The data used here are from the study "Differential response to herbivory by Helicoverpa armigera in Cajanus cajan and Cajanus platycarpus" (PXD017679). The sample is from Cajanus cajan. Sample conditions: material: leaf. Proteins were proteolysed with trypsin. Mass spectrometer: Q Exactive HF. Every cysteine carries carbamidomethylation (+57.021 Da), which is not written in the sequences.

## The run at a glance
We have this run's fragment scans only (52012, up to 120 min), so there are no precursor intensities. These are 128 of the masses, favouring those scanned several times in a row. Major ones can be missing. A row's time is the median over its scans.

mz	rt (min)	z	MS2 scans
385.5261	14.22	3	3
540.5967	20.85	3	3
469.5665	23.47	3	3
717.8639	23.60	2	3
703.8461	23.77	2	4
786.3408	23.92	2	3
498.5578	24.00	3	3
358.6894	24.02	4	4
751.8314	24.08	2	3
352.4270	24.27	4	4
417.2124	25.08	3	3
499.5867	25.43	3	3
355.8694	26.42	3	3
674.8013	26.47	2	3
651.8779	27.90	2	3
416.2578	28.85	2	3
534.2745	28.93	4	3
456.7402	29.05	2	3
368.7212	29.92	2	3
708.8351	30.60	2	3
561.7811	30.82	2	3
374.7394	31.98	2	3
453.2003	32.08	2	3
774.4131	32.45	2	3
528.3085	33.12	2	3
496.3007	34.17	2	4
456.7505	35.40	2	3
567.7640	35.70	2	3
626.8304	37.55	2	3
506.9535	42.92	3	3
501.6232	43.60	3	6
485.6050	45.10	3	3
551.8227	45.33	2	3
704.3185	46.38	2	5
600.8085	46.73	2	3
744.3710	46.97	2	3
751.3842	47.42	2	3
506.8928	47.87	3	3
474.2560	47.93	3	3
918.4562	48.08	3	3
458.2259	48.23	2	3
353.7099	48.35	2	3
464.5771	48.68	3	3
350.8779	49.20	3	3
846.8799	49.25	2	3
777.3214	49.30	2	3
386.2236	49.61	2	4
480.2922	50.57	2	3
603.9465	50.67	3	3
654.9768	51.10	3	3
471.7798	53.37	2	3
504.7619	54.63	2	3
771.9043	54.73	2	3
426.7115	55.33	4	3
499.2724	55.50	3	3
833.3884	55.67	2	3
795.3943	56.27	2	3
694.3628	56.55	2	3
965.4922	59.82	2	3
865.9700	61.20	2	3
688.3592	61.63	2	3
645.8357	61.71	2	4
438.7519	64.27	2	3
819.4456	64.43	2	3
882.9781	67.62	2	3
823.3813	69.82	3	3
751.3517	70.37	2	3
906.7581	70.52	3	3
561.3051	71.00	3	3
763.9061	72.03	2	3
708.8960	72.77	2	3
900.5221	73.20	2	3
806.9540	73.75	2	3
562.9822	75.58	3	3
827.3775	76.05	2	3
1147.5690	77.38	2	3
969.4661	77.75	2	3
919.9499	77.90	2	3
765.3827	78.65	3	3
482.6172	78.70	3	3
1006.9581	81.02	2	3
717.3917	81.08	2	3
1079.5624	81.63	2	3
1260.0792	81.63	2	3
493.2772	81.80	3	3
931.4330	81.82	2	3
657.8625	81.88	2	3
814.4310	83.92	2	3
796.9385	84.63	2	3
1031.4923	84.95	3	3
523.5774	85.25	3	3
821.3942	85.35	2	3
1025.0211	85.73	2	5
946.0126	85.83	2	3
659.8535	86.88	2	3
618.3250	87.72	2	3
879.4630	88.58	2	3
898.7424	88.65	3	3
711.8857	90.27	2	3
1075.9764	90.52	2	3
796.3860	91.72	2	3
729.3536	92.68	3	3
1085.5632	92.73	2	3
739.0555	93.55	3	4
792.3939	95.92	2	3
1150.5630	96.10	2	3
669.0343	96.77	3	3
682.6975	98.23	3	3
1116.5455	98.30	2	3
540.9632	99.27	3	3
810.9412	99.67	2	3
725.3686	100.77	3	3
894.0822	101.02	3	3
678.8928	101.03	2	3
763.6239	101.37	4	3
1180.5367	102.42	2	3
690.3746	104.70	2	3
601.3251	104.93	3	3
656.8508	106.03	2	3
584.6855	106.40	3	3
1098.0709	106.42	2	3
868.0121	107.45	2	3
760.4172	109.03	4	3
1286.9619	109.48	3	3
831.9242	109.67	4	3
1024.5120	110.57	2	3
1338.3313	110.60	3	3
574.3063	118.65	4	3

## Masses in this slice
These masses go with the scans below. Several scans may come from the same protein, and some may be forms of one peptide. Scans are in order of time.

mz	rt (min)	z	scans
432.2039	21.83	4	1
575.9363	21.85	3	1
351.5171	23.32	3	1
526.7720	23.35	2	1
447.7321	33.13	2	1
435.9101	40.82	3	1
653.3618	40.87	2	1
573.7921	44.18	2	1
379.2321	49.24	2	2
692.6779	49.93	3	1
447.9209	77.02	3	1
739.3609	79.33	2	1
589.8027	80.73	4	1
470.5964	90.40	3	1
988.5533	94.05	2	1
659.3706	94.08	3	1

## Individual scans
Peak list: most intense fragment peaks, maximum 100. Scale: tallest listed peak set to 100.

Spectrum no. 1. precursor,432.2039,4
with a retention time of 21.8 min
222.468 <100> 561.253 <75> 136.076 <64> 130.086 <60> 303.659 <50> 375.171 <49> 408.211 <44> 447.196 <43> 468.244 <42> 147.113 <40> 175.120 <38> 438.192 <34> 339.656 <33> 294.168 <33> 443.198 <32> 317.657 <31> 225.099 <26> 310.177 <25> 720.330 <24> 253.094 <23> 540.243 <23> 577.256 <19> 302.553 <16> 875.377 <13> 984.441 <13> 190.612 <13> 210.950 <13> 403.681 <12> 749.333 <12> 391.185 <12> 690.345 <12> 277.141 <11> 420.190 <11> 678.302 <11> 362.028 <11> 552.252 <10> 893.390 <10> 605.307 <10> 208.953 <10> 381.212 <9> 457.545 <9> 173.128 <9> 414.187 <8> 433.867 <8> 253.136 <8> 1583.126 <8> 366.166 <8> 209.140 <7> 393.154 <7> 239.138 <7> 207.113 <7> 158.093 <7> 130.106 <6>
Annotation:
ion	m/z
y1	147.113
y2	310.177
y3	381.212
y4	468.244
y5	605.307
y6	720.330
b2	294.168
b3	408.211
b4++	253.136
b5++	317.657
b6	749.333
b6++	375.171
b7++	403.681
b8	893.390
b8++	447.196
b10++	561.253
b11+++	420.190
y1-NH3	130.086
b2-NH3	277.141
b3-NH3	391.185
b6-H2O++	366.166
b8-H2O	875.377
b8-H2O++	438.192
b10-H2O++	552.252
HS internal	225.099
DH internal	253.094
imm Y	136.076
Proposed sequence: HRNPEDGSIDHSAYK
Reliability: very high, 99%

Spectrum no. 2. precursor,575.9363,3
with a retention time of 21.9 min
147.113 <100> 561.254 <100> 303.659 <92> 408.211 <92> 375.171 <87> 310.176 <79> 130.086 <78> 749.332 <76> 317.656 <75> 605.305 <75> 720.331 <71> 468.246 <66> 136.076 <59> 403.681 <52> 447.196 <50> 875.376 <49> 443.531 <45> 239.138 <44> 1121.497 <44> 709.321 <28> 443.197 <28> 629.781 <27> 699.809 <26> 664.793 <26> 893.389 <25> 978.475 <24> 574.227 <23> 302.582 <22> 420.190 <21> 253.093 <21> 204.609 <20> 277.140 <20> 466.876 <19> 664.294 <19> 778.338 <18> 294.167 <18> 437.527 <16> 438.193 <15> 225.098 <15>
Same neutral mass as scan 1, at another charge and at about the same time. The peaks in common include scan 1's b8, b8++, b10++, y1, y2, y4, y5 and y6.
Annotation:
ion	m/z
y1	147.113
y2	310.176
y4	468.246
y5	605.305
y6	720.331
b2	294.167
b3	408.211
b3++	204.609
b5++	317.656
b6	749.332
b6++	375.171
b7++	403.681
b8	893.389
b8++	447.196
b10	1121.497
b10++	561.254
b11++	629.781
y1-NH3	130.086
b2-NH3	277.140
b8-H2O	875.376
b8-H2O++	438.193
b12-H2O++	664.294
b13-H2O++	699.809
HS internal	225.098
DH internal	253.093
imm Y	136.076
b12-H2O++ isotope	664.793
Proposed sequence: HRNPEDGSIDHSAYK
Reliability: very high, 99%

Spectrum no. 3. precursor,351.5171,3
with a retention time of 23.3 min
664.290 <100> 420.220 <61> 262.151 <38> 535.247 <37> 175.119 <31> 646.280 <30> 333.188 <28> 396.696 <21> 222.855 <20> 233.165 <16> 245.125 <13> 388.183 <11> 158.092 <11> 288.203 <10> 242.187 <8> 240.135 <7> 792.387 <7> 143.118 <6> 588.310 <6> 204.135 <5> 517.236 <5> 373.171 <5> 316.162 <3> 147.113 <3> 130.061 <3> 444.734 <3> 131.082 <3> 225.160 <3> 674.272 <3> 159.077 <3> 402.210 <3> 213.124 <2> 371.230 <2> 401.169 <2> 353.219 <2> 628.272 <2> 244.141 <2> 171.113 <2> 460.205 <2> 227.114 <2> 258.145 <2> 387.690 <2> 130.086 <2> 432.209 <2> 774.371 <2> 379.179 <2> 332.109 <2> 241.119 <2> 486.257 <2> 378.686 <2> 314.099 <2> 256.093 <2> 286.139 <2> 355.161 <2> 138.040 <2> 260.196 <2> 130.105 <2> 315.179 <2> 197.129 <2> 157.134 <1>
Annotation:
ion	m/z
y1	175.119
y2	262.151
y3	333.188
y4	420.220
y5	535.247
y6	664.290
y7	792.387
y7++	396.696
y1-NH3	158.092
y2-H2O	244.141
y2-NH3	245.125
y3-H2O	315.179
y3-NH3	316.162
y4-H2O	402.210
y5-H2O	517.236
y6-H2O	646.280
y7-NH3++	388.183
b7-NH3	774.371
b7-NH3++	387.690
a2	233.165
SA-CO internal	131.082
SA internal	159.077
KE-H2O internal	240.135
LK internal	242.187
KE internal	258.145
EDS-H2O internal	314.099
EDS internal	332.109
LKE-H2O internal	353.219
KED-H2O internal	355.161
LKE internal	371.230
KED internal	373.171
KEDS internal	460.205
LKED internal	486.257
Proposed sequence: FLKEDSASR
Reliability: very high, 99%

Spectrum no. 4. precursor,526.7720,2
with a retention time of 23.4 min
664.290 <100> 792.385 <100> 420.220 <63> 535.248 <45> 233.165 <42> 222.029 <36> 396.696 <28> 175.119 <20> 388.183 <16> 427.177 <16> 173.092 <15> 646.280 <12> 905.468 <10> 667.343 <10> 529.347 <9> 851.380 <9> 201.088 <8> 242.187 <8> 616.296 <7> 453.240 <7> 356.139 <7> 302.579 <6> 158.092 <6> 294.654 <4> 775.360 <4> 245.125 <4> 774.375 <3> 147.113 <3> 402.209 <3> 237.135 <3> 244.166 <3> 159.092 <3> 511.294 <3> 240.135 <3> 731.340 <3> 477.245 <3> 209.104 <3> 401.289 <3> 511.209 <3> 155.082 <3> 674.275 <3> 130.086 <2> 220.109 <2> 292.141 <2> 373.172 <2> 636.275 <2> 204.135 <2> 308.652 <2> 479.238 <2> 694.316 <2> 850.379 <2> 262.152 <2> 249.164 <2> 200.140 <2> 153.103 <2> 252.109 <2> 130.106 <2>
Same neutral mass as scan 3, at another charge and at about the same time. The peaks in common include scan 3's y1, y2, y4, y5, y6, y7 and y7++.
Annotation:
ion	m/z
y1	175.119
y2	262.152
y4	420.220
y5	535.248
y6	664.290
y7	792.385
y7++	396.696
y8	905.468
y8++	453.240
y1-NH3	158.092
y2-NH3	245.125
y4-H2O	402.209
y6-H2O	646.280
y7-NH3	775.360
y7-NH3++	388.183
b5-NH3	616.296
b5-NH3++	308.652
b7-NH3	774.375
a2	233.165
LK internal	242.187
KED internal	373.172
Proposed sequence: FLKEDSASR
Reliability: very high, 99%

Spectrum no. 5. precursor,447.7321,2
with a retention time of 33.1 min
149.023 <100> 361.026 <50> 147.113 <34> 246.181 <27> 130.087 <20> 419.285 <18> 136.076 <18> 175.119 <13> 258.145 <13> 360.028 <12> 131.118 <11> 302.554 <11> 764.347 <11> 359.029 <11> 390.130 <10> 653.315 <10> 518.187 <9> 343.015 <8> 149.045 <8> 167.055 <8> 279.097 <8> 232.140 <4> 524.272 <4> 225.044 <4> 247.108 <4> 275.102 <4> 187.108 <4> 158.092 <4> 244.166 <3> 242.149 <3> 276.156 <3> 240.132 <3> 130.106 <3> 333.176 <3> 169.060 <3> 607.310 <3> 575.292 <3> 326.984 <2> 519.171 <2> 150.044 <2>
Annotation:
ion	m/z
y1	147.113
y2	246.181
y4	524.272
y5	653.315
b2	242.149
y1-NH3	130.087
y6-NH3	764.347
imm Y	136.076
Proposed sequence: LQEYDVK
Reliability: low, 50%

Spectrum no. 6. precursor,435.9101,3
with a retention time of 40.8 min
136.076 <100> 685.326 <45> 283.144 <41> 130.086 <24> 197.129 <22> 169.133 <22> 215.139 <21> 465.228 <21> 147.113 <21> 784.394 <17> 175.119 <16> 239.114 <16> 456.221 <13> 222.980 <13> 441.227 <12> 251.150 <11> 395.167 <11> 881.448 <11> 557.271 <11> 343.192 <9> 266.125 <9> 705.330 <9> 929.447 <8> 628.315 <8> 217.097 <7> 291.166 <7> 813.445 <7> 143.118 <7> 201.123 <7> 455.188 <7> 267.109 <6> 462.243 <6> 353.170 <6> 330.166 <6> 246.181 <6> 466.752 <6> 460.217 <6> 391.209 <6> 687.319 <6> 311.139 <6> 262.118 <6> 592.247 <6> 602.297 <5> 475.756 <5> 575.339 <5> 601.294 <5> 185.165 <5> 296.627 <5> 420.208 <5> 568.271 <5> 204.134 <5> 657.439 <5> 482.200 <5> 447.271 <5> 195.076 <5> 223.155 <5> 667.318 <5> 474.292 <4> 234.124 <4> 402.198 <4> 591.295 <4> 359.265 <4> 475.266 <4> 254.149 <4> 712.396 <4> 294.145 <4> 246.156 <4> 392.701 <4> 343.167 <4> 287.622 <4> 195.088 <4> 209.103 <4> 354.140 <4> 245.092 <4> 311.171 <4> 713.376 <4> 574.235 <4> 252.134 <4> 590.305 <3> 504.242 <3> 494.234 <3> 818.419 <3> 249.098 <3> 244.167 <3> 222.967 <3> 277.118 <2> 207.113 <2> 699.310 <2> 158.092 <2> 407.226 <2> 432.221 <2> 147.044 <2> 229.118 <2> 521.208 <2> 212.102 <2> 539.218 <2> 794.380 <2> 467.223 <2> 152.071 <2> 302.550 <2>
Annotation:
ion	m/z
y1	147.113
y2	246.181
y3	359.265
y4	474.292
y5	575.339
y6	712.396
y7	813.445
y7++	407.226
y8++	475.756
y1-NH3	130.086
y8-H2O++	466.752
b4-H2O	475.266
b6-H2O	713.376
b8-H2O	929.447
b8-H2O++	465.228
a2	215.139
Proposed sequence: EILHTHTDLVK
Reliability: very high, 99%
Likely co-fragmented peptide: YFNPVGAHESGK/3 at m/z 435.88, with y2 204.134, y3 291.166, b2 311.139, y4 420.208, y5 557.271, y7 685.326, y8 784.394, y9 881.448

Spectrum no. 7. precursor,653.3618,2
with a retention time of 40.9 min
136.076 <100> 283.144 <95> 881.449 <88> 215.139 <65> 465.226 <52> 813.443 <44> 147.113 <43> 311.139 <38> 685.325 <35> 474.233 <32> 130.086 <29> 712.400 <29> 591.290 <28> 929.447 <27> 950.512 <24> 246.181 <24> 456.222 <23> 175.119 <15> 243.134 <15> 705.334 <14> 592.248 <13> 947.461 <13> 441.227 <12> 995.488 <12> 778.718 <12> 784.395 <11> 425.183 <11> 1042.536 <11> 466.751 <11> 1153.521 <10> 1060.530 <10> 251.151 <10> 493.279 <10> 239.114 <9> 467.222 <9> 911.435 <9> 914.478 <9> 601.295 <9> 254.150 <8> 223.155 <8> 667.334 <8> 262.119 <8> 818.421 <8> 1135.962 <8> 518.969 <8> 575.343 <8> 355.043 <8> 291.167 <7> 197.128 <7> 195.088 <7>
Same neutral mass as scan 6, at another charge and at about the same time. The peaks in common include that scan's y1, y2, y5, y6 and y7.
Annotation:
ion	m/z
y1	147.113
y2	246.181
y5	575.343
y6	712.400
y7	813.443
y8	950.512
b2	243.134
b4	493.279
b8	947.461
b8++	474.233
b9	1060.530
y1-NH3	130.086
y8-H2O++	466.751
b8-H2O	929.447
b8-H2O++	465.226
b9-H2O	1042.536
a2	215.139
LH-CO internal	223.155
HT internal	239.114
LH internal	251.151
HTDL internal	467.222
Proposed sequence: EILHTHTDLVK
Reliability: very high, 99%

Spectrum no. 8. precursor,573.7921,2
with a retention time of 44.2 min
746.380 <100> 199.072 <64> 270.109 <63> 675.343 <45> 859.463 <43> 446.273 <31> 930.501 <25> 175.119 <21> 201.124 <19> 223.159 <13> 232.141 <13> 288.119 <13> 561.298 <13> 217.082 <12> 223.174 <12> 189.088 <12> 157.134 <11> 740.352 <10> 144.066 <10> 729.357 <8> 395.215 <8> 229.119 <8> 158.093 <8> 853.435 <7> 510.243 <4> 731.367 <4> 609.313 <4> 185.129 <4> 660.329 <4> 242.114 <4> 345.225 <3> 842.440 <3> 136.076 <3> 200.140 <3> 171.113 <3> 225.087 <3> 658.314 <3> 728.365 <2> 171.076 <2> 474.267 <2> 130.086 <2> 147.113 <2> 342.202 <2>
Annotation:
ion	m/z
y1	175.119
y2	232.141
y3	345.225
y4	446.273
y5	561.298
y6	675.343
y7	746.380
y8	859.463
y9	930.501
b2	217.082
b3	288.119
y1-NH3	158.093
y6-NH3	658.314
y7-H2O	728.365
y7-NH3	729.357
y8-NH3	842.440
b2-H2O	199.072
b3-H2O	270.109
a2	189.088
AL-CO internal	157.134
LG internal	171.113
AL internal	185.129
Proposed sequence: DTALANDTLGR
Reliability: very high, 99%

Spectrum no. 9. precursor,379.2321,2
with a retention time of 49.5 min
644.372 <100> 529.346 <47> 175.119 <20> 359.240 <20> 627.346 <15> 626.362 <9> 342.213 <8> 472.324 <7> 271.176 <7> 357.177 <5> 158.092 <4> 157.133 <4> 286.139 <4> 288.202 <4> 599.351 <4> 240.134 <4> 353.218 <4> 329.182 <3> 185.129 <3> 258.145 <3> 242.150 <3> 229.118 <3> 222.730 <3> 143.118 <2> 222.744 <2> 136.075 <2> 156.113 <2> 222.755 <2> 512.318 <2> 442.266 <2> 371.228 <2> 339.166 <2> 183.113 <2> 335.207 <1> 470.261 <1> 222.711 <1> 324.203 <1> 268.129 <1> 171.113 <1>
Annotation:
ion	m/z
y1	175.119
y2	288.202
y4	472.324
y5	529.346
b2	229.118
b3	286.139
b4	357.177
b5	470.261
y1-NH3	158.092
y2-NH3	271.176
y5-NH3	512.318
b3-H2O	268.129
b4-H2O	339.166
a3	258.145
a4	329.182
a5	442.266
IGA internal	242.150
Proposed sequence: DIGALIR
Reliability: low, 60%
Runners-up: IDGALIR [very low, 35%]
The peaks leave doubt about the order of one residue pair.

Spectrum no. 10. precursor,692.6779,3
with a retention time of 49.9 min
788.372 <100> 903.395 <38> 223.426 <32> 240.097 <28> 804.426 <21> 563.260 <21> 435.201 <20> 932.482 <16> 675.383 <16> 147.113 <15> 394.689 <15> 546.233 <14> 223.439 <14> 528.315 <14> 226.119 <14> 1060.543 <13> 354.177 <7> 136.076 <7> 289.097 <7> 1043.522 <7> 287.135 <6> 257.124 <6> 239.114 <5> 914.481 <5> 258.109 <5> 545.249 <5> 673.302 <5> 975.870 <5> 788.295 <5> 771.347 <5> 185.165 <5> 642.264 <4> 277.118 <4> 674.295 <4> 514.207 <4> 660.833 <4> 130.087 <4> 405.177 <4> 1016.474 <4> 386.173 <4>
Annotation:
ion	m/z
y1	147.113
y3	435.201
y4	563.260
y6	788.372
y6++	394.689
y7	903.395
y8	1016.474
b5	528.315
b6	675.383
b7	804.426
b8	932.482
b9	1060.543
y1-NH3	130.087
y4-H2O	545.249
y4-NH3	546.233
y5-NH3	674.295
y6-NH3	771.347
y6-NH3++	386.173
b8-H2O	914.481
b9-NH3	1043.522
PQ internal	226.119
EQ-H2O internal	240.097
QQ internal	257.124
EQ internal	258.109
FE internal	277.118
SQA internal	287.135
QC internal	289.097
PQQ internal	354.177
FEQ internal	405.177
PQQC internal	514.207
PQQCQ internal	642.264
Proposed sequence: KISQAFEQQIDPQQCQK
Reliability: very high, 99%

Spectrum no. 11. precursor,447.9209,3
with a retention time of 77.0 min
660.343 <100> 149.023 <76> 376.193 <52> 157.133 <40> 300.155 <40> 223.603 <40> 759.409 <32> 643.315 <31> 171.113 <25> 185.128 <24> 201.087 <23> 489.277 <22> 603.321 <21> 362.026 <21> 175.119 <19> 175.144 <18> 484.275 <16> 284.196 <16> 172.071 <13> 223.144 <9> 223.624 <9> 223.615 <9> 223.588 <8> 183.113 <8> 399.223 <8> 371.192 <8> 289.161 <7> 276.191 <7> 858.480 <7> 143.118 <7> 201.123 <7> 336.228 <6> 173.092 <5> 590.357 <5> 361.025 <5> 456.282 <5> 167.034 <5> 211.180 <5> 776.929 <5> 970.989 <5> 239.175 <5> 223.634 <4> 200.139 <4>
Annotation:
ion	m/z
y1	175.119
y2	289.161
y3	376.193
y4	489.277
y5	603.321
y6	660.343
y7	759.409
y8	858.480
b2	185.128
b3	284.196
b5	484.275
y6-NH3	643.315
a2	157.133
a5	456.282
VA-CO internal	143.118
VA internal	171.113
GN internal	172.071
AE-CO internal	173.092
LS-H2O internal	183.113
AE internal	201.087
LS internal	201.123
VAE internal	300.155
VAEV internal	399.223
Proposed sequence: ALVAEVVGNLSNR
Reliability: very high, 99%

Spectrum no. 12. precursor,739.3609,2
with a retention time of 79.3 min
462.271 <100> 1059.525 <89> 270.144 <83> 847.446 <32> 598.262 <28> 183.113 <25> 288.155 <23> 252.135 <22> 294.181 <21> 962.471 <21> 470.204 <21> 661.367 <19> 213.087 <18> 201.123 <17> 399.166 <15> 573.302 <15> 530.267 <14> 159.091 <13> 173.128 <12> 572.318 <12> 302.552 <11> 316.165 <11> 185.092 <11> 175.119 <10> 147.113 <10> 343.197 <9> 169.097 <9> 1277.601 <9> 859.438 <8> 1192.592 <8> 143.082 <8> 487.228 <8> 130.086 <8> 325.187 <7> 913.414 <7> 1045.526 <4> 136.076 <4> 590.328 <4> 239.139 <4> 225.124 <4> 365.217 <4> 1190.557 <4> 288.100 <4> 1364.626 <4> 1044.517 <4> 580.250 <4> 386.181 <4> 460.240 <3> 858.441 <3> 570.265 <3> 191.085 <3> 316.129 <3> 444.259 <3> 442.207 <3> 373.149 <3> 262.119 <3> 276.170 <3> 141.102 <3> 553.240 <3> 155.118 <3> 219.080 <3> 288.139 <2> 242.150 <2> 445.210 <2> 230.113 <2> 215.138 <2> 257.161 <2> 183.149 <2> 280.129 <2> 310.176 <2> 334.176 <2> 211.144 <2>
Annotation:
ion	m/z
y1	147.113
y2	294.181
y3	365.217
y4	462.271
y5	590.328
y6	661.367
y7	847.446
y8	962.471
y9	1059.525
y9++	530.267
y10	1190.557
y11	1277.601
y12	1364.626
b2	201.123
b3	288.155
y1-NH3	130.086
y2-H2O	276.170
y4-H2O	444.259
y5-NH3	573.302
b2-H2O	183.113
b3-H2O	270.144
a2	173.128
PA-CO internal	141.102
PA internal	169.097
PD-CO internal	185.092
SM-CO internal	191.085
PD internal	213.087
SM internal	219.080
PAF internal	316.165
DWA internal	373.149
WAQ internal	386.181
PDW internal	399.166
PDWA internal	470.204
PDWAQ internal	598.262
imm W	159.091
Proposed sequence: ISSMPDWAQPAFK
Reliability: very high, 99%

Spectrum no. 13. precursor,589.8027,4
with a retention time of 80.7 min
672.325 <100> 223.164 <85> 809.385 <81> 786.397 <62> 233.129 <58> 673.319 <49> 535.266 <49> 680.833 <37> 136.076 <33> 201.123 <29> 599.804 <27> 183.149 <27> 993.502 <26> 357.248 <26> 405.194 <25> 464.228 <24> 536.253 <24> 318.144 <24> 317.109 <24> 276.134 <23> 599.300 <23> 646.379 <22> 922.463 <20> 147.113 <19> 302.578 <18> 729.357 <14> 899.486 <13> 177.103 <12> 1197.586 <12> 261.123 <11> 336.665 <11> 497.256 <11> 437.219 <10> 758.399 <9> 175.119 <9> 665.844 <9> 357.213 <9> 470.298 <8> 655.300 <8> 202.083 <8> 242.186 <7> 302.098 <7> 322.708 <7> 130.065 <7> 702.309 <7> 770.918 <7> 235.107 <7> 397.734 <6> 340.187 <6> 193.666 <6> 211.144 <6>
Annotation:
ion	m/z
y1	175.119
y4	464.228
y5	535.266
y6	672.325
y6++	336.665
y7	809.385
y7++	405.194
y8	922.463
y9	993.502
y9++	497.256
y11	1197.586
y11++	599.300
y12++	680.833
y13++	729.357
b2	202.083
b3	317.109
b6	673.319
b7	786.397
b8	899.486
b6-H2O	655.300
b11-H2O++	599.804
a7	758.399
LP-CO internal	183.149
LP internal	211.144
PY-CO internal	233.129
LK internal	242.186
PY internal	261.123
GFA internal	276.134
PYG internal	318.144
DLK internal	357.213
LKDL internal	470.298
PYGFA internal	536.253
imm Y	136.076
Proposed sequence: SNDLKDLLPYGFAIHHAGMTR
Reliability: very high, 99%

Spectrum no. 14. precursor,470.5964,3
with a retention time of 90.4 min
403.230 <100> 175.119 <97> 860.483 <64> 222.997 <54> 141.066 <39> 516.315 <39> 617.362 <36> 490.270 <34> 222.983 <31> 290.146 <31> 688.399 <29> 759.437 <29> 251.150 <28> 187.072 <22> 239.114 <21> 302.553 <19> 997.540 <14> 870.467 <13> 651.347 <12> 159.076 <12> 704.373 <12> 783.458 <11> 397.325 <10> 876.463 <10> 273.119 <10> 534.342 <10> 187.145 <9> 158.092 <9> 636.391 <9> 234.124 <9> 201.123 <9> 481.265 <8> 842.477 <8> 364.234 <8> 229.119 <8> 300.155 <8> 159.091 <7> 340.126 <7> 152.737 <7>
Annotation:
ion	m/z
y1	175.119
y2	290.146
y3	403.230
y4	516.315
y5	617.362
y6	688.399
y7	759.437
y8	860.483
y9	997.540
b2	187.072
b3	300.155
b6	651.347
y1-NH3	158.092
y2-NH3	273.119
y8-H2O	842.477
y9-H2O++	490.270
b7-H2O	704.373
b9-H2O	876.463
a2	159.076
DL-CO internal	201.123
DL internal	229.119
HT internal	239.114
IH internal	251.150
LIH internal	364.234
Proposed sequence: ADLIHTAATILDR
Reliability: very high, 99%

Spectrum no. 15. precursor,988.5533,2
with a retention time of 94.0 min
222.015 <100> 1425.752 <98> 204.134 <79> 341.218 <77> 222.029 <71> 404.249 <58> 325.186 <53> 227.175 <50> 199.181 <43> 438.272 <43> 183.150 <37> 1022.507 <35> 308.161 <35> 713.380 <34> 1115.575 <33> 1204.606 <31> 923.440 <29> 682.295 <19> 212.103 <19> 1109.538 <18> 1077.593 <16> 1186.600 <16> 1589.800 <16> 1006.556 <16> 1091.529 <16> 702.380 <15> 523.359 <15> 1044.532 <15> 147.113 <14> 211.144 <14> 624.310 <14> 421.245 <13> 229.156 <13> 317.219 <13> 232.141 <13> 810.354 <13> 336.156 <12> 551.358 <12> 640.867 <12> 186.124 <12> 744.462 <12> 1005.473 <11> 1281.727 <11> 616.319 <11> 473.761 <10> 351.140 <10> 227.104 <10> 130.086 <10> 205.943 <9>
Annotation:
ion	m/z
y1	147.113
y2	204.134
y3	317.219
y4	404.249
y7	744.462
y9	1006.556
y10	1077.593
y13	1425.752
y13++	713.380
b2	227.175
b3	341.218
b4	438.272
b5	551.358
y1-NH3	130.086
y2-H2O	186.124
b4-NH3	421.245
a2	199.181
a5	523.359
PI-CO internal	183.150
PI internal	211.144
NP internal	212.103
LNP internal	325.186
PNHAFD internal	682.295
Proposed sequence: LLNPIPNHAFDQLVSIGK
Reliability: very high, 99%
Likely co-fragmented peptide: EEMESALAALNDVELEGR/2 at m/z 988.47, with y2 232.141, y6 702.380, y9 1044.532, y10 1115.575, y11 1186.600

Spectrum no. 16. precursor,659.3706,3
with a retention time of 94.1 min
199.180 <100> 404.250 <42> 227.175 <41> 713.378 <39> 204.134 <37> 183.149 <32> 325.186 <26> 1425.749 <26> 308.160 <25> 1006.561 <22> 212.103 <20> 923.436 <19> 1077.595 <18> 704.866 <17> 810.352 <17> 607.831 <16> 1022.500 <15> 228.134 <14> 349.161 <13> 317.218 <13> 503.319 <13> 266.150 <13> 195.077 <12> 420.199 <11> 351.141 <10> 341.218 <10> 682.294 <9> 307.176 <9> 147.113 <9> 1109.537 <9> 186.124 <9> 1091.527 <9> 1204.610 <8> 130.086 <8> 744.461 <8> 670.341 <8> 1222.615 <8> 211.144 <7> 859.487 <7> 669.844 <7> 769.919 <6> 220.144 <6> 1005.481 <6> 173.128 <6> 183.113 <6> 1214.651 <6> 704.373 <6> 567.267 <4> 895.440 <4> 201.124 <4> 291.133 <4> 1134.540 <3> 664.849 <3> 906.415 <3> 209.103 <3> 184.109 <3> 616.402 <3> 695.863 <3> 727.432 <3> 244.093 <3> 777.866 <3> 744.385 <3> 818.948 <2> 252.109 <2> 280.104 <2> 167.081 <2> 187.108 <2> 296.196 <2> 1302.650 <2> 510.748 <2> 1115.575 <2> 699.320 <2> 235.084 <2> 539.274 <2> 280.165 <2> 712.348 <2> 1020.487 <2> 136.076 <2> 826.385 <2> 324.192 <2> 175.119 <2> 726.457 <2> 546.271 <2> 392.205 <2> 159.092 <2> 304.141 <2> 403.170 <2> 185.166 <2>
The same neutral mass as scan 15, in a different charge state and at about the same time. Shared peaks include scan 15's y2, y3, y4, y7, y9, y10, y13 and y13++.
Annotation:
ion	m/z
y1	147.113
y2	204.134
y3	317.218
y4	404.250
y5	503.319
y6	616.402
y7	744.461
y8	859.487
y9	1006.561
y10	1077.595
y11	1214.651
y11++	607.831
y12++	664.849
y13	1425.749
y13++	713.378
y14++	769.919
b2	227.175
b3	341.218
y1-NH3	130.086
y2-H2O	186.124
y2-NH3	187.108
y7-H2O	726.457
y7-NH3	727.432
y13-H2O++	704.373
y13-NH3++	704.866
b3-NH3	324.192
a2	199.180
SI-CO internal	173.128
SI-H2O internal	183.113
PI-CO internal	183.149
NP-CO internal	184.109
SI internal	201.124
HA internal	209.103
PI internal	211.144
NP internal	212.103
LN internal	228.134
DQ internal	244.093
NH internal	252.109
LNP internal	325.186
PNH internal	349.161
PNHA internal	420.199
PNHAF internal	567.267
PNHAFD internal	682.294
Proposed sequence: LLNPIPNHAFDQLVSIGK
Reliability: very high, 99%

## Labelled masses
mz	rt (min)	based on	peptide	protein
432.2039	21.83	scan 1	HRNPEDGSIDHSAYK	RNA helicase (A0A151SW63)
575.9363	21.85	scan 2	HRNPEDGSIDHSAYK	RNA helicase (A0A151SW63)
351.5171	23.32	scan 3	FLKEDSASR	RNA helicase (A0A151SW63)
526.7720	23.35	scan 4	FLKEDSASR	RNA helicase (A0A151SW63)
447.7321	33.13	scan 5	LQEYDVK (only a guess)	RNA helicase (A0A151SW63), if the peptide is right
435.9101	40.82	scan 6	EILHTHTDLVK	RNA helicase (A0A151SW63)
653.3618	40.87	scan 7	EILHTHTDLVK	RNA helicase (A0A151SW63)
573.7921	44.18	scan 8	DTALANDTLGR	RNA helicase (A0A151SW63)
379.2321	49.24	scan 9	DIGALIR (uncertain)	a variant or close relative of RNA helicase (A0A151SW63), if the peptide is right
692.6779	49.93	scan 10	KISQAFEQQIDPQQCQK	RNA helicase (A0A151SW63)
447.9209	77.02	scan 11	ALVAEVVGNLSNR	RNA helicase (A0A151SW63)
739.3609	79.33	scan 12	ISSMPDWAQPAFK	RNA helicase (A0A151SW63)
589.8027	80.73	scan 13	SNDLKDLLPYGFAIHHAGMTR	RNA helicase (A0A151SW63)
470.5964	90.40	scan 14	ADLIHTAATILDR	RNA helicase (A0A151SW63)
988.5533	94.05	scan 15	LLNPIPNHAFDQLVSIGK	RNA helicase (A0A151SW63)
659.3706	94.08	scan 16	LLNPIPNHAFDQLVSIGK	RNA helicase (A0A151SW63)

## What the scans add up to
- Scans 1, 2, 3, 4, 6, 7, 8, 10, 11, 12, 13, 14, 15 and 16: 10 peptides of RNA helicase (KK1_014450, A0A151SW63). These scans cover residues 174-191, 292-308, 501-513, 561-575, 584-596, 778-829 and 960-972 of its 2150 residues. Scans 5 and 9 may belong here too.